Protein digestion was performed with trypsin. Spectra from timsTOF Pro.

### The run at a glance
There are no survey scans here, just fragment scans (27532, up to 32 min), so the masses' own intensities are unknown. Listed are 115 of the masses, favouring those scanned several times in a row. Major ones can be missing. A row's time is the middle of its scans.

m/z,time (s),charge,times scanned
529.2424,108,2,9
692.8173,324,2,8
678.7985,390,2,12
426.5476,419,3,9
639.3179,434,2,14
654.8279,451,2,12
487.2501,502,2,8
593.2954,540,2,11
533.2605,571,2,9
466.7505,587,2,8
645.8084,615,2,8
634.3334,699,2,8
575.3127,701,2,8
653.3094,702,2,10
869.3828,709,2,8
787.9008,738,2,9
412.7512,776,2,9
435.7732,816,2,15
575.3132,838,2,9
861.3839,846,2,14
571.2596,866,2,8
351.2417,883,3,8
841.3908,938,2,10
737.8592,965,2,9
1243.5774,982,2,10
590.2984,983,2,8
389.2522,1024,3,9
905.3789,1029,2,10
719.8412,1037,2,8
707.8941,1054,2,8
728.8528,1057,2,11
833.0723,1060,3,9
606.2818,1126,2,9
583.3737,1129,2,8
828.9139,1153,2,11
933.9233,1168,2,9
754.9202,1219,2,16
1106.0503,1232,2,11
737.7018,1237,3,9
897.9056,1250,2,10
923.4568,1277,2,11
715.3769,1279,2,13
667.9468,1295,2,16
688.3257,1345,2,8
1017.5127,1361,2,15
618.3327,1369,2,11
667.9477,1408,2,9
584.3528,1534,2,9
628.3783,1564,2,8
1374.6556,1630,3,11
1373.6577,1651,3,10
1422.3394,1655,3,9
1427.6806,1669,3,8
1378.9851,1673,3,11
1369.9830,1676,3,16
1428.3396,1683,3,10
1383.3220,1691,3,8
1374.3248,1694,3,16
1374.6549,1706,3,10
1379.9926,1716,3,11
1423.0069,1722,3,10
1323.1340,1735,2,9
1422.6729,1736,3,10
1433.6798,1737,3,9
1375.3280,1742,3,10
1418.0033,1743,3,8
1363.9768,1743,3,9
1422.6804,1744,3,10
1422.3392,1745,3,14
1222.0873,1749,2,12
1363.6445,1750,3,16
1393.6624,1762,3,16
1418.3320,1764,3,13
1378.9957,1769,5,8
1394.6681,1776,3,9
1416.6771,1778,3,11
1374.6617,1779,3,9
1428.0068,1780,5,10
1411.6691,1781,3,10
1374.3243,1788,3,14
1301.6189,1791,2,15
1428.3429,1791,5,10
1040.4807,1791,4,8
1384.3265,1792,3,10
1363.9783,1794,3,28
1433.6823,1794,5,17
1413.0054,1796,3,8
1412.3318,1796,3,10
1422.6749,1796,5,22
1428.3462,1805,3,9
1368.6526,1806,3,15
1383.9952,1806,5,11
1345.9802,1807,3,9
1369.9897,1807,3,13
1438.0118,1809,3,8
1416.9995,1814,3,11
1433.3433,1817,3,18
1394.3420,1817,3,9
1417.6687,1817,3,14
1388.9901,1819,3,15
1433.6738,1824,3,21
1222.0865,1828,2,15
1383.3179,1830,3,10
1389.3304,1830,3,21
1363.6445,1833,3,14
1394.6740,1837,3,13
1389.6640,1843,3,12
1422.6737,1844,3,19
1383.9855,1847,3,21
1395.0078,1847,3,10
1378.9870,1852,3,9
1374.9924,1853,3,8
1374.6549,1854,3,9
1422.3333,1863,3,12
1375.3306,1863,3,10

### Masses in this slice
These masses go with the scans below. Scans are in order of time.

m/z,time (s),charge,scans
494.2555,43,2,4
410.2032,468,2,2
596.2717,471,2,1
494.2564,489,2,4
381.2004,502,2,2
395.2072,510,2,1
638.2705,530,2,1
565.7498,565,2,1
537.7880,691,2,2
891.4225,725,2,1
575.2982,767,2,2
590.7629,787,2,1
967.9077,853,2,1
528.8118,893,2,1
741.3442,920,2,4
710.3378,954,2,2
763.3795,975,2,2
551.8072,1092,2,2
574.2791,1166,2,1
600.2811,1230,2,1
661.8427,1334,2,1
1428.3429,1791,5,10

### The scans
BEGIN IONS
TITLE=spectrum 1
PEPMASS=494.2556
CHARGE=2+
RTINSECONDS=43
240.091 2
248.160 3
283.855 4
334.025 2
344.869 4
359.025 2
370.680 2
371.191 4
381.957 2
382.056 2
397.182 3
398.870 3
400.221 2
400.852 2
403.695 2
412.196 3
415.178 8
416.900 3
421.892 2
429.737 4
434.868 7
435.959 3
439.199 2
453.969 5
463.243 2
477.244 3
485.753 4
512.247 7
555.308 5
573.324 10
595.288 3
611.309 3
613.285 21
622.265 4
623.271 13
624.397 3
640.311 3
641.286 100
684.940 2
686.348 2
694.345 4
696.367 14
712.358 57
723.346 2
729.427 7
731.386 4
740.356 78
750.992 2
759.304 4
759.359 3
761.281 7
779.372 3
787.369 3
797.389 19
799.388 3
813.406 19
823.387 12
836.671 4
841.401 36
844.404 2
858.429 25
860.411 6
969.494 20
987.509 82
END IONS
Candidates, best first: {"EERPEVTK": 0.99}
Interpreted peaks:
  248.16 y2
  370.68 b6++
  397.18 b3-H2O
  412.20 b7-H2O++
  429.74 y7++
  485.75 precursor-NH3++
  512.25 b4
  555.31 y5-H2O
  573.32 y5
  623.27 b5-H2O
  641.29 b5
  712.36 a6
  729.43 y6
  740.36 b6
  813.41 a7
  823.39 b7-H2O
  841.40 b7
  987.51 precursor

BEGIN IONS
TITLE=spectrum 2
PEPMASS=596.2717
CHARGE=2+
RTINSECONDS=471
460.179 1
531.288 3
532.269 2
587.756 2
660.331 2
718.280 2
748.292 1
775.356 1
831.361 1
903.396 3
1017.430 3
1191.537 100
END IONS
Candidates, best first: {"MREDEGLADR": 0.90}
Interpreted peaks:
  531.29 y5
  587.76 precursor-NH3++
  660.33 y6
  718.28 b6
  775.36 y7
  831.36 b7
  1017.43 b9
  1191.54 precursor

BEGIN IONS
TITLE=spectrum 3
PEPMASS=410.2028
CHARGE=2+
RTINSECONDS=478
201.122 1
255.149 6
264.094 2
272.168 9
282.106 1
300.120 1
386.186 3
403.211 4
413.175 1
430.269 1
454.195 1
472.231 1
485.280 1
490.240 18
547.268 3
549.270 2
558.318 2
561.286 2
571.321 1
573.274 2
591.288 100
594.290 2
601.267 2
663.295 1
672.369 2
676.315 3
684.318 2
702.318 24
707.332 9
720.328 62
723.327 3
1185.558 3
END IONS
Candidates, best first: {"VETSMPR": 0.99}
Interpreted peaks:
  201.12 a2
  272.17 y2
  386.19 y3-NH3
  403.21 y3
  472.23 y4-H2O
  490.24 y4
  573.27 y5-H2O
  591.29 y5
  702.32 y6-H2O
  720.33 y6

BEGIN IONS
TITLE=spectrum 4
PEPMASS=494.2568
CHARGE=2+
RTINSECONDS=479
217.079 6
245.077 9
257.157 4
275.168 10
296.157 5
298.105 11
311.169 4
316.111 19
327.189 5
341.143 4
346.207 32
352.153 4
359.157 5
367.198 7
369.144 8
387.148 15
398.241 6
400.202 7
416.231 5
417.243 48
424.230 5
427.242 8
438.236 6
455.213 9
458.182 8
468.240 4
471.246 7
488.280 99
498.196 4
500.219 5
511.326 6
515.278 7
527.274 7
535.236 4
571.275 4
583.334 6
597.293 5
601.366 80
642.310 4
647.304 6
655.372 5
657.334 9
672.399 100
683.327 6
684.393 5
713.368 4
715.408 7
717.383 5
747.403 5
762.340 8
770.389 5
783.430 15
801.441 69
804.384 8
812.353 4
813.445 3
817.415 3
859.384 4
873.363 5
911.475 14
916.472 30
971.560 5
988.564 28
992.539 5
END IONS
Candidates, best first: {"ADEALAAAQK": 0.99}
Interpreted peaks:
  217.08 DE-CO internal
  245.08 DE internal
  257.16 y2-H2O
  275.17 y2
  298.11 b3-H2O
  316.11 b3
  346.21 y3
  359.16 a4
  369.14 b4-H2O
  387.15 b4
  417.24 y4
  471.25 y5-NH3
  488.28 y5
  571.28 b6
  601.37 y6
  642.31 b7
  655.37 y7-NH3
  672.40 y7
  783.43 y8-H2O
  801.44 y8
  916.47 y9

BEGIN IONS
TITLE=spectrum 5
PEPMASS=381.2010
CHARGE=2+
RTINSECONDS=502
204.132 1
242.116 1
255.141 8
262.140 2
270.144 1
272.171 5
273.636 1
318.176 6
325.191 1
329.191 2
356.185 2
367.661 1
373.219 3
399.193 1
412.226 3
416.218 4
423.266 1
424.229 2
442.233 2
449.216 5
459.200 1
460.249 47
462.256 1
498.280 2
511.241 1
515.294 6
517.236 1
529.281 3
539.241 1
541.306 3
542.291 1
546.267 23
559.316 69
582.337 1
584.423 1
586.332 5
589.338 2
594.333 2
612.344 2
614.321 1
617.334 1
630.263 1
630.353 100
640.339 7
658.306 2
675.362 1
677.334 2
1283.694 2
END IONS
Candidates, best first: {"MAVSTPR": 0.99}
Interpreted peaks:
  255.14 y2-NH3
  272.17 y2
  373.22 y3
  442.23 y4-H2O
  460.25 y4
  541.31 y5-H2O
  542.29 y5-NH3
  559.32 y5
  612.34 y6-H2O
  630.35 y6

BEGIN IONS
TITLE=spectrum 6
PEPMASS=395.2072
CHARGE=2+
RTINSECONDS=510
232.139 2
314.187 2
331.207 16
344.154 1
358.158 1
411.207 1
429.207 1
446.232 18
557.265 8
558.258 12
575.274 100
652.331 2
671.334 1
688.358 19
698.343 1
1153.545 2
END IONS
Candidates, best first: {"TLEDVGR": 0.99}
Interpreted peaks:
  232.14 y2
  331.21 y3
  358.16 LED internal
  429.21 y4-NH3
  446.23 y4
  557.27 y5-H2O
  575.27 y5
  671.33 y6-NH3
  688.36 y6

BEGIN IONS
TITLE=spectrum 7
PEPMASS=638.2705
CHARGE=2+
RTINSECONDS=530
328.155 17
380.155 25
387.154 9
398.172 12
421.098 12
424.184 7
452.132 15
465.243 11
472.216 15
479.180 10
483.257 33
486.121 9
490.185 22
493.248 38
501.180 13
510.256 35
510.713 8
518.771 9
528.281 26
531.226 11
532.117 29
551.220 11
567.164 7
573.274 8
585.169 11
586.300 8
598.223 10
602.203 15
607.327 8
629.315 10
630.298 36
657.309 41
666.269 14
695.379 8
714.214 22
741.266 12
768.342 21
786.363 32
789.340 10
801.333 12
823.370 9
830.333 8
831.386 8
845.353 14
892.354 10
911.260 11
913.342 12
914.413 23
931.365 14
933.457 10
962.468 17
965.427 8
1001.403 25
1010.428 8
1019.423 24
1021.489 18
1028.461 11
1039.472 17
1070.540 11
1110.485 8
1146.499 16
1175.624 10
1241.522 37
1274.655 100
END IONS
Candidates, best first: {"QQASLEEQNND": 0.99}
Interpreted peaks:
  328.16 b3
  398.17 b4-NH3
  490.19 y4
  510.26 b5-H2O
  528.28 b5
  602.20 y5-NH3
  657.31 b6
  768.34 b7-H2O
  786.36 b7
  914.41 b8
  931.37 y8-NH3
  1001.40 y9-H2O
  1010.43 b9-H2O
  1019.42 y9
  1028.46 b9

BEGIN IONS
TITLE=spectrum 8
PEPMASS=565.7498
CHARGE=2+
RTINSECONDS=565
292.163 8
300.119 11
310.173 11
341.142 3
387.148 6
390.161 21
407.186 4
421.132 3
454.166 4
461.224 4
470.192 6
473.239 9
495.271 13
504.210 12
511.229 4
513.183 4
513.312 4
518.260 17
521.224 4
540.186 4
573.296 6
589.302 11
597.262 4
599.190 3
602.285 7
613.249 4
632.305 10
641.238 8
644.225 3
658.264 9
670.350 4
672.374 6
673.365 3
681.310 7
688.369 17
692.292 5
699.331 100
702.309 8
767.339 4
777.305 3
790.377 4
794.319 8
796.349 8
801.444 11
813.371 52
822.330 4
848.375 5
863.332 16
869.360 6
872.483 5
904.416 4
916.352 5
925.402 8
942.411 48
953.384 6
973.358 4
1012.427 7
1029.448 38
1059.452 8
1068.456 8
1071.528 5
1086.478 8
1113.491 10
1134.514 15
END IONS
Candidates, best first: {"TSENPEYKY": 0.99}
Interpreted peaks:
  292.16 y2-H2O
  300.12 b3-H2O
  310.17 y2
  341.14 ENP internal
  390.16 PEY internal
  407.19 y6++
  473.24 y3
  518.26 PEYK internal
  602.29 y4
  641.24 b6-NH3
  658.26 b6
  681.31 y5-H2O
  699.33 y5
  796.35 y6-NH3
  813.37 y6
  925.40 y7-NH3
  942.41 y7
  1012.43 y8-NH3
  1029.45 y8

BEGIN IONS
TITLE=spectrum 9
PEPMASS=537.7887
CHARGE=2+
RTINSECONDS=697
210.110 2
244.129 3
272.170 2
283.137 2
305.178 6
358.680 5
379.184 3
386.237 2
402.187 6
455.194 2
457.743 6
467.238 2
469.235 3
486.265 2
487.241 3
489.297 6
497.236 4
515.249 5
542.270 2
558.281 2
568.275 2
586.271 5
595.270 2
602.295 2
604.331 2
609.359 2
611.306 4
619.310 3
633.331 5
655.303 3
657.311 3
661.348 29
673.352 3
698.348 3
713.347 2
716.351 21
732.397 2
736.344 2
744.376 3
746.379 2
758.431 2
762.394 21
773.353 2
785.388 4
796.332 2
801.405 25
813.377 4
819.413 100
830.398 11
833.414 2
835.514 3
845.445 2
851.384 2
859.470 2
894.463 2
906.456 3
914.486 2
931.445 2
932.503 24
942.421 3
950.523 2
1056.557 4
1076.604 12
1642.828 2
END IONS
Candidates, best first: {"AALGTGDALASK": 0.99}
Interpreted peaks:
  305.18 y3
  457.74 y10-H2O++
  489.30 y5
  558.28 a7
  568.28 b7-H2O
  586.27 b7
  604.33 y6
  657.31 b8
  661.35 y7
  744.38 y8-H2O
  762.39 y8
  801.41 y9-H2O
  819.41 y9
  914.49 y10-H2O
  932.50 y10

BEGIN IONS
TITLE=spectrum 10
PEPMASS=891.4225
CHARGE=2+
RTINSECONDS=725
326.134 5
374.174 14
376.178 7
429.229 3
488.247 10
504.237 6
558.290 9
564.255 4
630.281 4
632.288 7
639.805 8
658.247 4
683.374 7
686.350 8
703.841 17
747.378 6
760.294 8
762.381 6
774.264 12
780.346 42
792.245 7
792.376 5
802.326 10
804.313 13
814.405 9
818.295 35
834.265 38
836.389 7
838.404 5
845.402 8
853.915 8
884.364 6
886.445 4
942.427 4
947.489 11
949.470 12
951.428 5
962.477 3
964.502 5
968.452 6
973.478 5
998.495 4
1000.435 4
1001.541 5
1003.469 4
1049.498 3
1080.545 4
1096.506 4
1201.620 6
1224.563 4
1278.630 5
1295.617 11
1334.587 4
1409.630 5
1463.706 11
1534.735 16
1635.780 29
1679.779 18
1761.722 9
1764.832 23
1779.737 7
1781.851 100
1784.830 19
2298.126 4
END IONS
Candidates, best first: {"LMEIAQQQHAQQQTAG": 0.99}
Interpreted peaks:
  374.17 b3
  376.18 y4
  504.24 y5
  558.29 b5
  632.29 y6
  639.81 b11++
  686.35 b6
  703.84 b12++
  814.41 b7
  845.40 b15-NH3++
  853.92 b15++
  951.43 y9-NH3
  968.45 y9
  1096.51 y10
  1224.56 y11
  1278.63 b11
  1295.62 y12
  1534.74 b13
  1635.78 b14
  1781.85 precursor

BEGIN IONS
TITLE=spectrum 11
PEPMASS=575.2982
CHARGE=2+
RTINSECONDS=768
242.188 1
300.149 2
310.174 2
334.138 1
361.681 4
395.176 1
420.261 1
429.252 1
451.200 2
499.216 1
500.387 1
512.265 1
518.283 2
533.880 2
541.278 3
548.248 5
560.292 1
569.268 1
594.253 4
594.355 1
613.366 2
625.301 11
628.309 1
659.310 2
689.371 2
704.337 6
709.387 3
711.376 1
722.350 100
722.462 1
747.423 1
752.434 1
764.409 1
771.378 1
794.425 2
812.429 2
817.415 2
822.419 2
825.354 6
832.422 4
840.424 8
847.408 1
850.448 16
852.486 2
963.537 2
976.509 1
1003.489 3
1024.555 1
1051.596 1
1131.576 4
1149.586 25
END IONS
Candidates, best first: {"DALKPPSMYK": 0.99}
Interpreted peaks:
  242.19 LK internal
  310.17 y2
  361.68 y6++
  625.30 y5
  704.34 y6-H2O
  709.39 b7
  722.35 y6
  812.43 a8
  822.42 b8-H2O
  840.42 b8
  850.45 y7
  963.54 y8
  1003.49 b9

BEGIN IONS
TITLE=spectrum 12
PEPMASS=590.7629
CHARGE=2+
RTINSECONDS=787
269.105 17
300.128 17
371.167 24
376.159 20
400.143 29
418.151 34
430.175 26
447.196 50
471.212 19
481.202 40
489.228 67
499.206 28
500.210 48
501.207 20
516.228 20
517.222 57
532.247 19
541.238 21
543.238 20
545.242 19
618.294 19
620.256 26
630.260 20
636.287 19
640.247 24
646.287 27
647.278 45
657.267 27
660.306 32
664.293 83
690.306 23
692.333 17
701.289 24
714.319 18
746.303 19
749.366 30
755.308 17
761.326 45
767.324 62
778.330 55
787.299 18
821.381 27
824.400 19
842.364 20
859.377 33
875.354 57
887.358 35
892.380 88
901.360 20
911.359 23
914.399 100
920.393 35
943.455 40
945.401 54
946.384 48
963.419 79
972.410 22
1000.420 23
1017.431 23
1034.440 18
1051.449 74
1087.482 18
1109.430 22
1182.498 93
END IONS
Candidates, best first: {"SSEGGVFNNAAQ": 0.99}
Interpreted peaks:
  300.13 NNA internal
  371.17 NNAA internal
  376.16 FNN internal
  400.14 b5-H2O
  418.15 b5
  447.20 FNNA internal
  489.23 a6
  499.21 b6-H2O
  500.21 y5-NH3
  517.22 b6
  646.29 b7-H2O
  647.28 y6-NH3
  664.29 b7
  778.33 b8
  875.35 b9-NH3
  892.38 b9
  945.40 b10-H2O
  946.38 b10-NH3
  963.42 b10
  1017.43 b11-NH3
  1034.44 b11

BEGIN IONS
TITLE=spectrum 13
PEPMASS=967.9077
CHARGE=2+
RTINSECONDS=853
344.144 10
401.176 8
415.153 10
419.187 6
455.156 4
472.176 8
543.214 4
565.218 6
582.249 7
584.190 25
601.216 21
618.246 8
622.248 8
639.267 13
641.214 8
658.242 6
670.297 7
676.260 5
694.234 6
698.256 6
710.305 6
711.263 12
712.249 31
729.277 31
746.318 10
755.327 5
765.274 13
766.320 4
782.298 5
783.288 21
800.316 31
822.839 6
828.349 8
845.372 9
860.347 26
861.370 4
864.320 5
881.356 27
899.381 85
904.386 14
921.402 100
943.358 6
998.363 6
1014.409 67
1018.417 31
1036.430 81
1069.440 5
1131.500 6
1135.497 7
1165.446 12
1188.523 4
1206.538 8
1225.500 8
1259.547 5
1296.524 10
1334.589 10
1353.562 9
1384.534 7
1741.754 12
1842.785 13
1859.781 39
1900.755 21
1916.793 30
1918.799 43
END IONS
Candidates, best first: {"GGDNAGEGAAVDPNAGYGANTG": 0.99}
Interpreted peaks:
  401.18 y5-H2O
  415.15 b5
  419.19 y5
  455.16 b6-NH3
  472.18 b6
  565.22 y6-NH3
  582.25 y6
  584.19 b7-NH3
  601.22 b7
  622.25 y7-NH3
  639.27 y7
  641.21 b8-NH3
  658.24 b8
  710.31 y8
  711.26 b9-H2O
  712.25 b9-NH3
  729.28 b9
  782.30 b10-H2O
  783.29 b10-NH3
  800.32 b10
  899.38 b11
  921.40 y10
  1014.41 b12
  1018.42 y11-H2O
  1036.43 y11
  1135.50 y12
  1188.52 y13-H2O
  1206.54 y13
  1225.50 b14
  1259.55 y14-H2O
  1334.59 y15
  1353.56 b16
  1859.78 b21

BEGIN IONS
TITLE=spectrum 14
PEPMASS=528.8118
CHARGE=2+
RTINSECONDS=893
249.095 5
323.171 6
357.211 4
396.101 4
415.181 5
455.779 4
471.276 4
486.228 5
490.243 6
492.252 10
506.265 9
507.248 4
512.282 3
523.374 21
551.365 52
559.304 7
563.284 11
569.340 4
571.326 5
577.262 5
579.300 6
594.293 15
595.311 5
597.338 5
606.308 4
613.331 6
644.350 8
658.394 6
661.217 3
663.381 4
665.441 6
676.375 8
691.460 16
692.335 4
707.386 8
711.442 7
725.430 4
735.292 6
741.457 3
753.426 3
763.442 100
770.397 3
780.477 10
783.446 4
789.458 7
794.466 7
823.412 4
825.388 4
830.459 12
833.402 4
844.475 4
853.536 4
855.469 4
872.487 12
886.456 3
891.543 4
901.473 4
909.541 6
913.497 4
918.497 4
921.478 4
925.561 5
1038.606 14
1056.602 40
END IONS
Candidates, best first: {"ALRPLPDKF": 0.90}
Interpreted peaks:
  506.27 y4
  523.37 a5
  551.37 b5
  763.44 b7
  855.47 y7-NH3
  872.49 y7
  891.54 b8

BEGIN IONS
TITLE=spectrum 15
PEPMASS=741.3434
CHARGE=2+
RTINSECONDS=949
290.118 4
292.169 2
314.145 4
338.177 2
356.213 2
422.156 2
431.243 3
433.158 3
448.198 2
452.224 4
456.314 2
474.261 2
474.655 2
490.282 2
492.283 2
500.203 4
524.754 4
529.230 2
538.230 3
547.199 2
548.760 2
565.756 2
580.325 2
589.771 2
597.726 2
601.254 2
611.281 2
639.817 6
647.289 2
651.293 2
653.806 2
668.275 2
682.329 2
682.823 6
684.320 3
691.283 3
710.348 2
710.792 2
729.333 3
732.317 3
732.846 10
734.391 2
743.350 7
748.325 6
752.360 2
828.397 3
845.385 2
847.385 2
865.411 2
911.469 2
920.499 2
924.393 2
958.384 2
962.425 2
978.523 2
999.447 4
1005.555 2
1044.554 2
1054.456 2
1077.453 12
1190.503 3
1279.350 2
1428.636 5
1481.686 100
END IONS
Candidates, best first: {"KYIDDVFTEGHGT": 0.90}
Interpreted peaks:
  292.17 b2
  314.15 y3
  500.20 y5
  601.25 y6
  732.85 precursor-NH3++
  748.33 y7
  847.39 y8
  962.43 y9
  1077.45 y10
  1481.69 precursor

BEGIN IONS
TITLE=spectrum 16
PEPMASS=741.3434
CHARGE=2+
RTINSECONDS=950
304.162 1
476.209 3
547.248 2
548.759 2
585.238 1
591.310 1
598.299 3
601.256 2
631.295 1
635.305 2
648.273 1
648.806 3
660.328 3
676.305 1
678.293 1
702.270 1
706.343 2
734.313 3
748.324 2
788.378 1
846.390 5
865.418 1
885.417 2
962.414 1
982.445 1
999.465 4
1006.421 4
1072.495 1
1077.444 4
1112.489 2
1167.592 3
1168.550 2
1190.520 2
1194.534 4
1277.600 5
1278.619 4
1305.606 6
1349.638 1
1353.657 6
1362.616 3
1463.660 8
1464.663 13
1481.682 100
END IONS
Same precursor as scan 15 and at about the same time. The peaks in common include that scan's y6, y7, y9 and y10.
Candidates, best first: {"KYIDDVFTEGHGT": 0.90}
Interpreted peaks:
  601.26 y6
  635.31 b5
  748.32 y7
  962.41 y9
  1077.44 y10
  1168.55 b10
  1190.52 y11
  1305.61 b11
  1362.62 b12
  1481.68 precursor

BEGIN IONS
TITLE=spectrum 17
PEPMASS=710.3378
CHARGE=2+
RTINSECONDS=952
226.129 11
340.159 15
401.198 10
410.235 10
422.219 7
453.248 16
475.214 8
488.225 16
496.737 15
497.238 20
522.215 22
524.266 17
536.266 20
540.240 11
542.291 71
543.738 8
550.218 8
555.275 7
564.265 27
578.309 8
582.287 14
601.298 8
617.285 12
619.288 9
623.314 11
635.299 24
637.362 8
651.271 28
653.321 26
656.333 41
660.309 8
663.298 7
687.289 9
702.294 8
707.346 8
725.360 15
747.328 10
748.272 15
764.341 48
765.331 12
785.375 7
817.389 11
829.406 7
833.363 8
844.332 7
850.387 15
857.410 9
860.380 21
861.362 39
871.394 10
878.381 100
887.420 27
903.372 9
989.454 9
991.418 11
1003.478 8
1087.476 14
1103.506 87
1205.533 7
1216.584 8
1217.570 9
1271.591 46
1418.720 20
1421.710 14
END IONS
Candidates, best first: {"ITDAYAENPQIAN": 0.99}
Interpreted peaks:
  340.16 NPQ internal
  401.20 b4
  410.24 PQIA internal
  536.27 a5
  542.29 y5
  564.27 b5
  617.29 b6-H2O
  635.30 b6
  656.33 y6
  764.34 b7
  785.38 y7
  850.39 a8
  860.38 b8-H2O
  861.36 b8-NH3
  878.38 b8
  1103.51 b10
  1205.53 y11
  1216.58 b11

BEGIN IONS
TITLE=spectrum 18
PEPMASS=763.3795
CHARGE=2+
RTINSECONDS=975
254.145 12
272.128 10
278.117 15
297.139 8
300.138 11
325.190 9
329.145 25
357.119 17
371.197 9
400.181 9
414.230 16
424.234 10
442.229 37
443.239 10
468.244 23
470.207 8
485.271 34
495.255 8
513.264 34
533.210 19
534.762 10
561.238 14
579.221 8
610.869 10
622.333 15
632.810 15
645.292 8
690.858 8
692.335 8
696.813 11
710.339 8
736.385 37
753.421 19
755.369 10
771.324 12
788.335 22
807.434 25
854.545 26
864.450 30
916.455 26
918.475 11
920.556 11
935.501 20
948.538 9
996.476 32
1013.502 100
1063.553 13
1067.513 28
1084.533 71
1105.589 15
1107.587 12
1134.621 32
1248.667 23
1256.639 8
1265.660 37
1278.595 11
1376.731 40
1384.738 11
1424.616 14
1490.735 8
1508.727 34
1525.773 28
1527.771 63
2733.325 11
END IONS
Candidates, best first: {"AAEGIAPKPLDANQM": 0.99}
Interpreted peaks:
  272.13 b3
  278.12 y2
  329.15 b4
  442.23 b5
  485.27 a6
  495.26 b6-H2O
  513.26 b6
  771.32 y7-NH3
  916.46 y8
  920.56 a10
  948.54 b10
  996.48 y9-NH3
  1013.50 y9
  1067.51 y10-NH3
  1084.53 y10
  1134.62 b12
  1248.67 b13
  1376.73 b14
  1525.77 precursor

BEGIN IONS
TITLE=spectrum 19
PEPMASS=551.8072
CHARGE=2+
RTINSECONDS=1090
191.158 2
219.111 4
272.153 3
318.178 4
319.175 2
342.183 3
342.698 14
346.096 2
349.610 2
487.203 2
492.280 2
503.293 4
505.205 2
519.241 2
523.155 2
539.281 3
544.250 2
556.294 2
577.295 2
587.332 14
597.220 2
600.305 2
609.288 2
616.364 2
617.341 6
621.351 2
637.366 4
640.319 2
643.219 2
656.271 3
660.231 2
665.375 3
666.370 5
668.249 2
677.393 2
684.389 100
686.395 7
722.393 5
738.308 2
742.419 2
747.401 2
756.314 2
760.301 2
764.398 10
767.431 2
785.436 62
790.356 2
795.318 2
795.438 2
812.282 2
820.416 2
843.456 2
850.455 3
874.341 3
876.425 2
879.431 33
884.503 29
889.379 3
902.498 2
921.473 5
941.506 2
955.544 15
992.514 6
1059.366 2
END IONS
Candidates, best first: {"FAVTPPELTK": 0.99}
Interpreted peaks:
  219.11 b2
  318.18 b3
  342.70 y6++
  587.33 y5
  684.39 y6
  767.43 y7-H2O
  785.44 y7
  884.50 y8
  955.54 y9

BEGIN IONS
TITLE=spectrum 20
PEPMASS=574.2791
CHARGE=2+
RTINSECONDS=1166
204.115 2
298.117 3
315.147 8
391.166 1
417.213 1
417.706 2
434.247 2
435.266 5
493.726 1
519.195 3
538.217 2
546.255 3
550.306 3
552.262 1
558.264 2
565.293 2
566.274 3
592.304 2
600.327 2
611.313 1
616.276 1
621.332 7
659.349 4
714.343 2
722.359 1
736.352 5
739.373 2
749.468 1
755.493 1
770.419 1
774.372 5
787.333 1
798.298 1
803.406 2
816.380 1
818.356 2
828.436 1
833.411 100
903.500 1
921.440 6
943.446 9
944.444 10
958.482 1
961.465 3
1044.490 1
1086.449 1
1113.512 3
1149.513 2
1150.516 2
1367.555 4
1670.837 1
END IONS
Candidates, best first: {"WQPDADFIR": 0.99}
Interpreted peaks:
  298.12 b2-NH3
  315.15 b2
  417.21 y7++
  435.27 y3
  550.31 y4
  621.33 y5
  736.35 y6
  816.38 y7-NH3
  833.41 y7
  943.45 y8-H2O
  944.44 y8-NH3
  961.47 y8

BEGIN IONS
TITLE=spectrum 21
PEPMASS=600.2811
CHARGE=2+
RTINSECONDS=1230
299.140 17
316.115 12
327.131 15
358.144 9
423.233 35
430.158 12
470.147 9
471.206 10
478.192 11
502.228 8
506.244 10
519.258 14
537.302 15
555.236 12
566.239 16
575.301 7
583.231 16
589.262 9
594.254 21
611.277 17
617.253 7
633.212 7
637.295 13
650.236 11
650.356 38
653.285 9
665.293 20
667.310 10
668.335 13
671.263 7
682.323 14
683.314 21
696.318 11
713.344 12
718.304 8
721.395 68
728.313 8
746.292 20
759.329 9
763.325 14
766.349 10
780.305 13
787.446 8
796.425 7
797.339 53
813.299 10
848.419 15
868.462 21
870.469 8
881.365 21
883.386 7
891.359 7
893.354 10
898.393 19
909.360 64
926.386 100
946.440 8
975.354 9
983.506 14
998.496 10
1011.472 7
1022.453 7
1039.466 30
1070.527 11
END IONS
Candidates, best first: {"YYLGNADEIAA": 0.99}
Interpreted peaks:
  299.14 a2
  327.13 b2
  594.25 b5-NH3
  611.28 b5
  665.29 b6-NH3
  797.34 b7
  898.39 a8
  909.36 b8-NH3
  926.39 b8
  1011.47 a9
  1039.47 b9

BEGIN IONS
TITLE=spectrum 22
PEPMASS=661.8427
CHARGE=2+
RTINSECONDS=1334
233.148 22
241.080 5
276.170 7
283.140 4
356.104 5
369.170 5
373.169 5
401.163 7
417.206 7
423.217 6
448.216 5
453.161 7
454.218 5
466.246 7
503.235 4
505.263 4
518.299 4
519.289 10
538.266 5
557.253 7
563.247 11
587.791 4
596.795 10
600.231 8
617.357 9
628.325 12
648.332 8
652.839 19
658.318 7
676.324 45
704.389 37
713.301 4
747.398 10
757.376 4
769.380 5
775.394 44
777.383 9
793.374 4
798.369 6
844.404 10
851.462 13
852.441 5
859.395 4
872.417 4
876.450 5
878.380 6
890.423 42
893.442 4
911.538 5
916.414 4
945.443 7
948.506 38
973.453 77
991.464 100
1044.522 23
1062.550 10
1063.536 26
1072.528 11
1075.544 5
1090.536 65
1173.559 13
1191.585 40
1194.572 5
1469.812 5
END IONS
Candidates, best first: {"FKGDDIVDTVTL": 0.99}
Interpreted peaks:
  233.15 y2
  276.17 b2
  401.16 GDDI internal
  448.22 b4
  563.25 b5
  587.79 b11-NH3++
  648.33 a6
  652.84 precursor-H2O++
  658.32 b6-H2O
  676.32 b6
  747.40 a7
  757.38 b7-H2O
  775.39 b7
  872.42 b8-H2O
  890.42 b8
  973.45 b9-H2O
  991.46 b9
  1072.53 b10-H2O
  1090.54 b10
  1173.56 b11-H2O
  1191.59 b11

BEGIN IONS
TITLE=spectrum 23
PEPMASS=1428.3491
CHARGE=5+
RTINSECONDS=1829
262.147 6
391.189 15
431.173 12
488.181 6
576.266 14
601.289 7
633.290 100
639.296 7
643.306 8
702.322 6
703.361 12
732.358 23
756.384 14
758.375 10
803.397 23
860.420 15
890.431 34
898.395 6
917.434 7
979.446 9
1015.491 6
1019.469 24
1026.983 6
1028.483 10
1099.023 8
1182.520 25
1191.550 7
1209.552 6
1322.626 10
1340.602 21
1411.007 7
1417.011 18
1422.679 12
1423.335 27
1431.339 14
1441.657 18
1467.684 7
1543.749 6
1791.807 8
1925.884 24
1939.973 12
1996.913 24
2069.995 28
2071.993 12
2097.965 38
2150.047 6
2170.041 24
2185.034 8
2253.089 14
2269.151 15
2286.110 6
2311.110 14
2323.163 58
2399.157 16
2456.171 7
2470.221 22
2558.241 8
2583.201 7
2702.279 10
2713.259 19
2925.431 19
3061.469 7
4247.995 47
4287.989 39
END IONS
Candidates, best first: no peptide assigned

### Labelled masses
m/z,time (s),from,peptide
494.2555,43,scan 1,EERPEVTK
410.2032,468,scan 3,VETSMPR
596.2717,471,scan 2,MREDEGLADR
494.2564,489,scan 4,ADEALAAAQK
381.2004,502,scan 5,MAVSTPR
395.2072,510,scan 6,TLEDVGR
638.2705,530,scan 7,QQASLEEQNND
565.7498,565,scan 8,TSENPEYKY
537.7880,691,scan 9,AALGTGDALASK
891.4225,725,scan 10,LMEIAQQQHAQQQTAG
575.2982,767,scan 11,DALKPPSMYK
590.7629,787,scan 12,SSEGGVFNNAAQ
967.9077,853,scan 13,GGDNAGEGAAVDPNAGYGANTG
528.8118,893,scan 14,ALRPLPDKF
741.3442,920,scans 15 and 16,KYIDDVFTEGHGT
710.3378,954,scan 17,ITDAYAENPQIAN
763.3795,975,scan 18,AAEGIAPKPLDANQM
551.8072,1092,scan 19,FAVTPPELTK
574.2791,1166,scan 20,WQPDADFIR
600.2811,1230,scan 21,YYLGNADEIAA
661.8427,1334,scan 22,FKGDDIVDTVTL
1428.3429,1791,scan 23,no label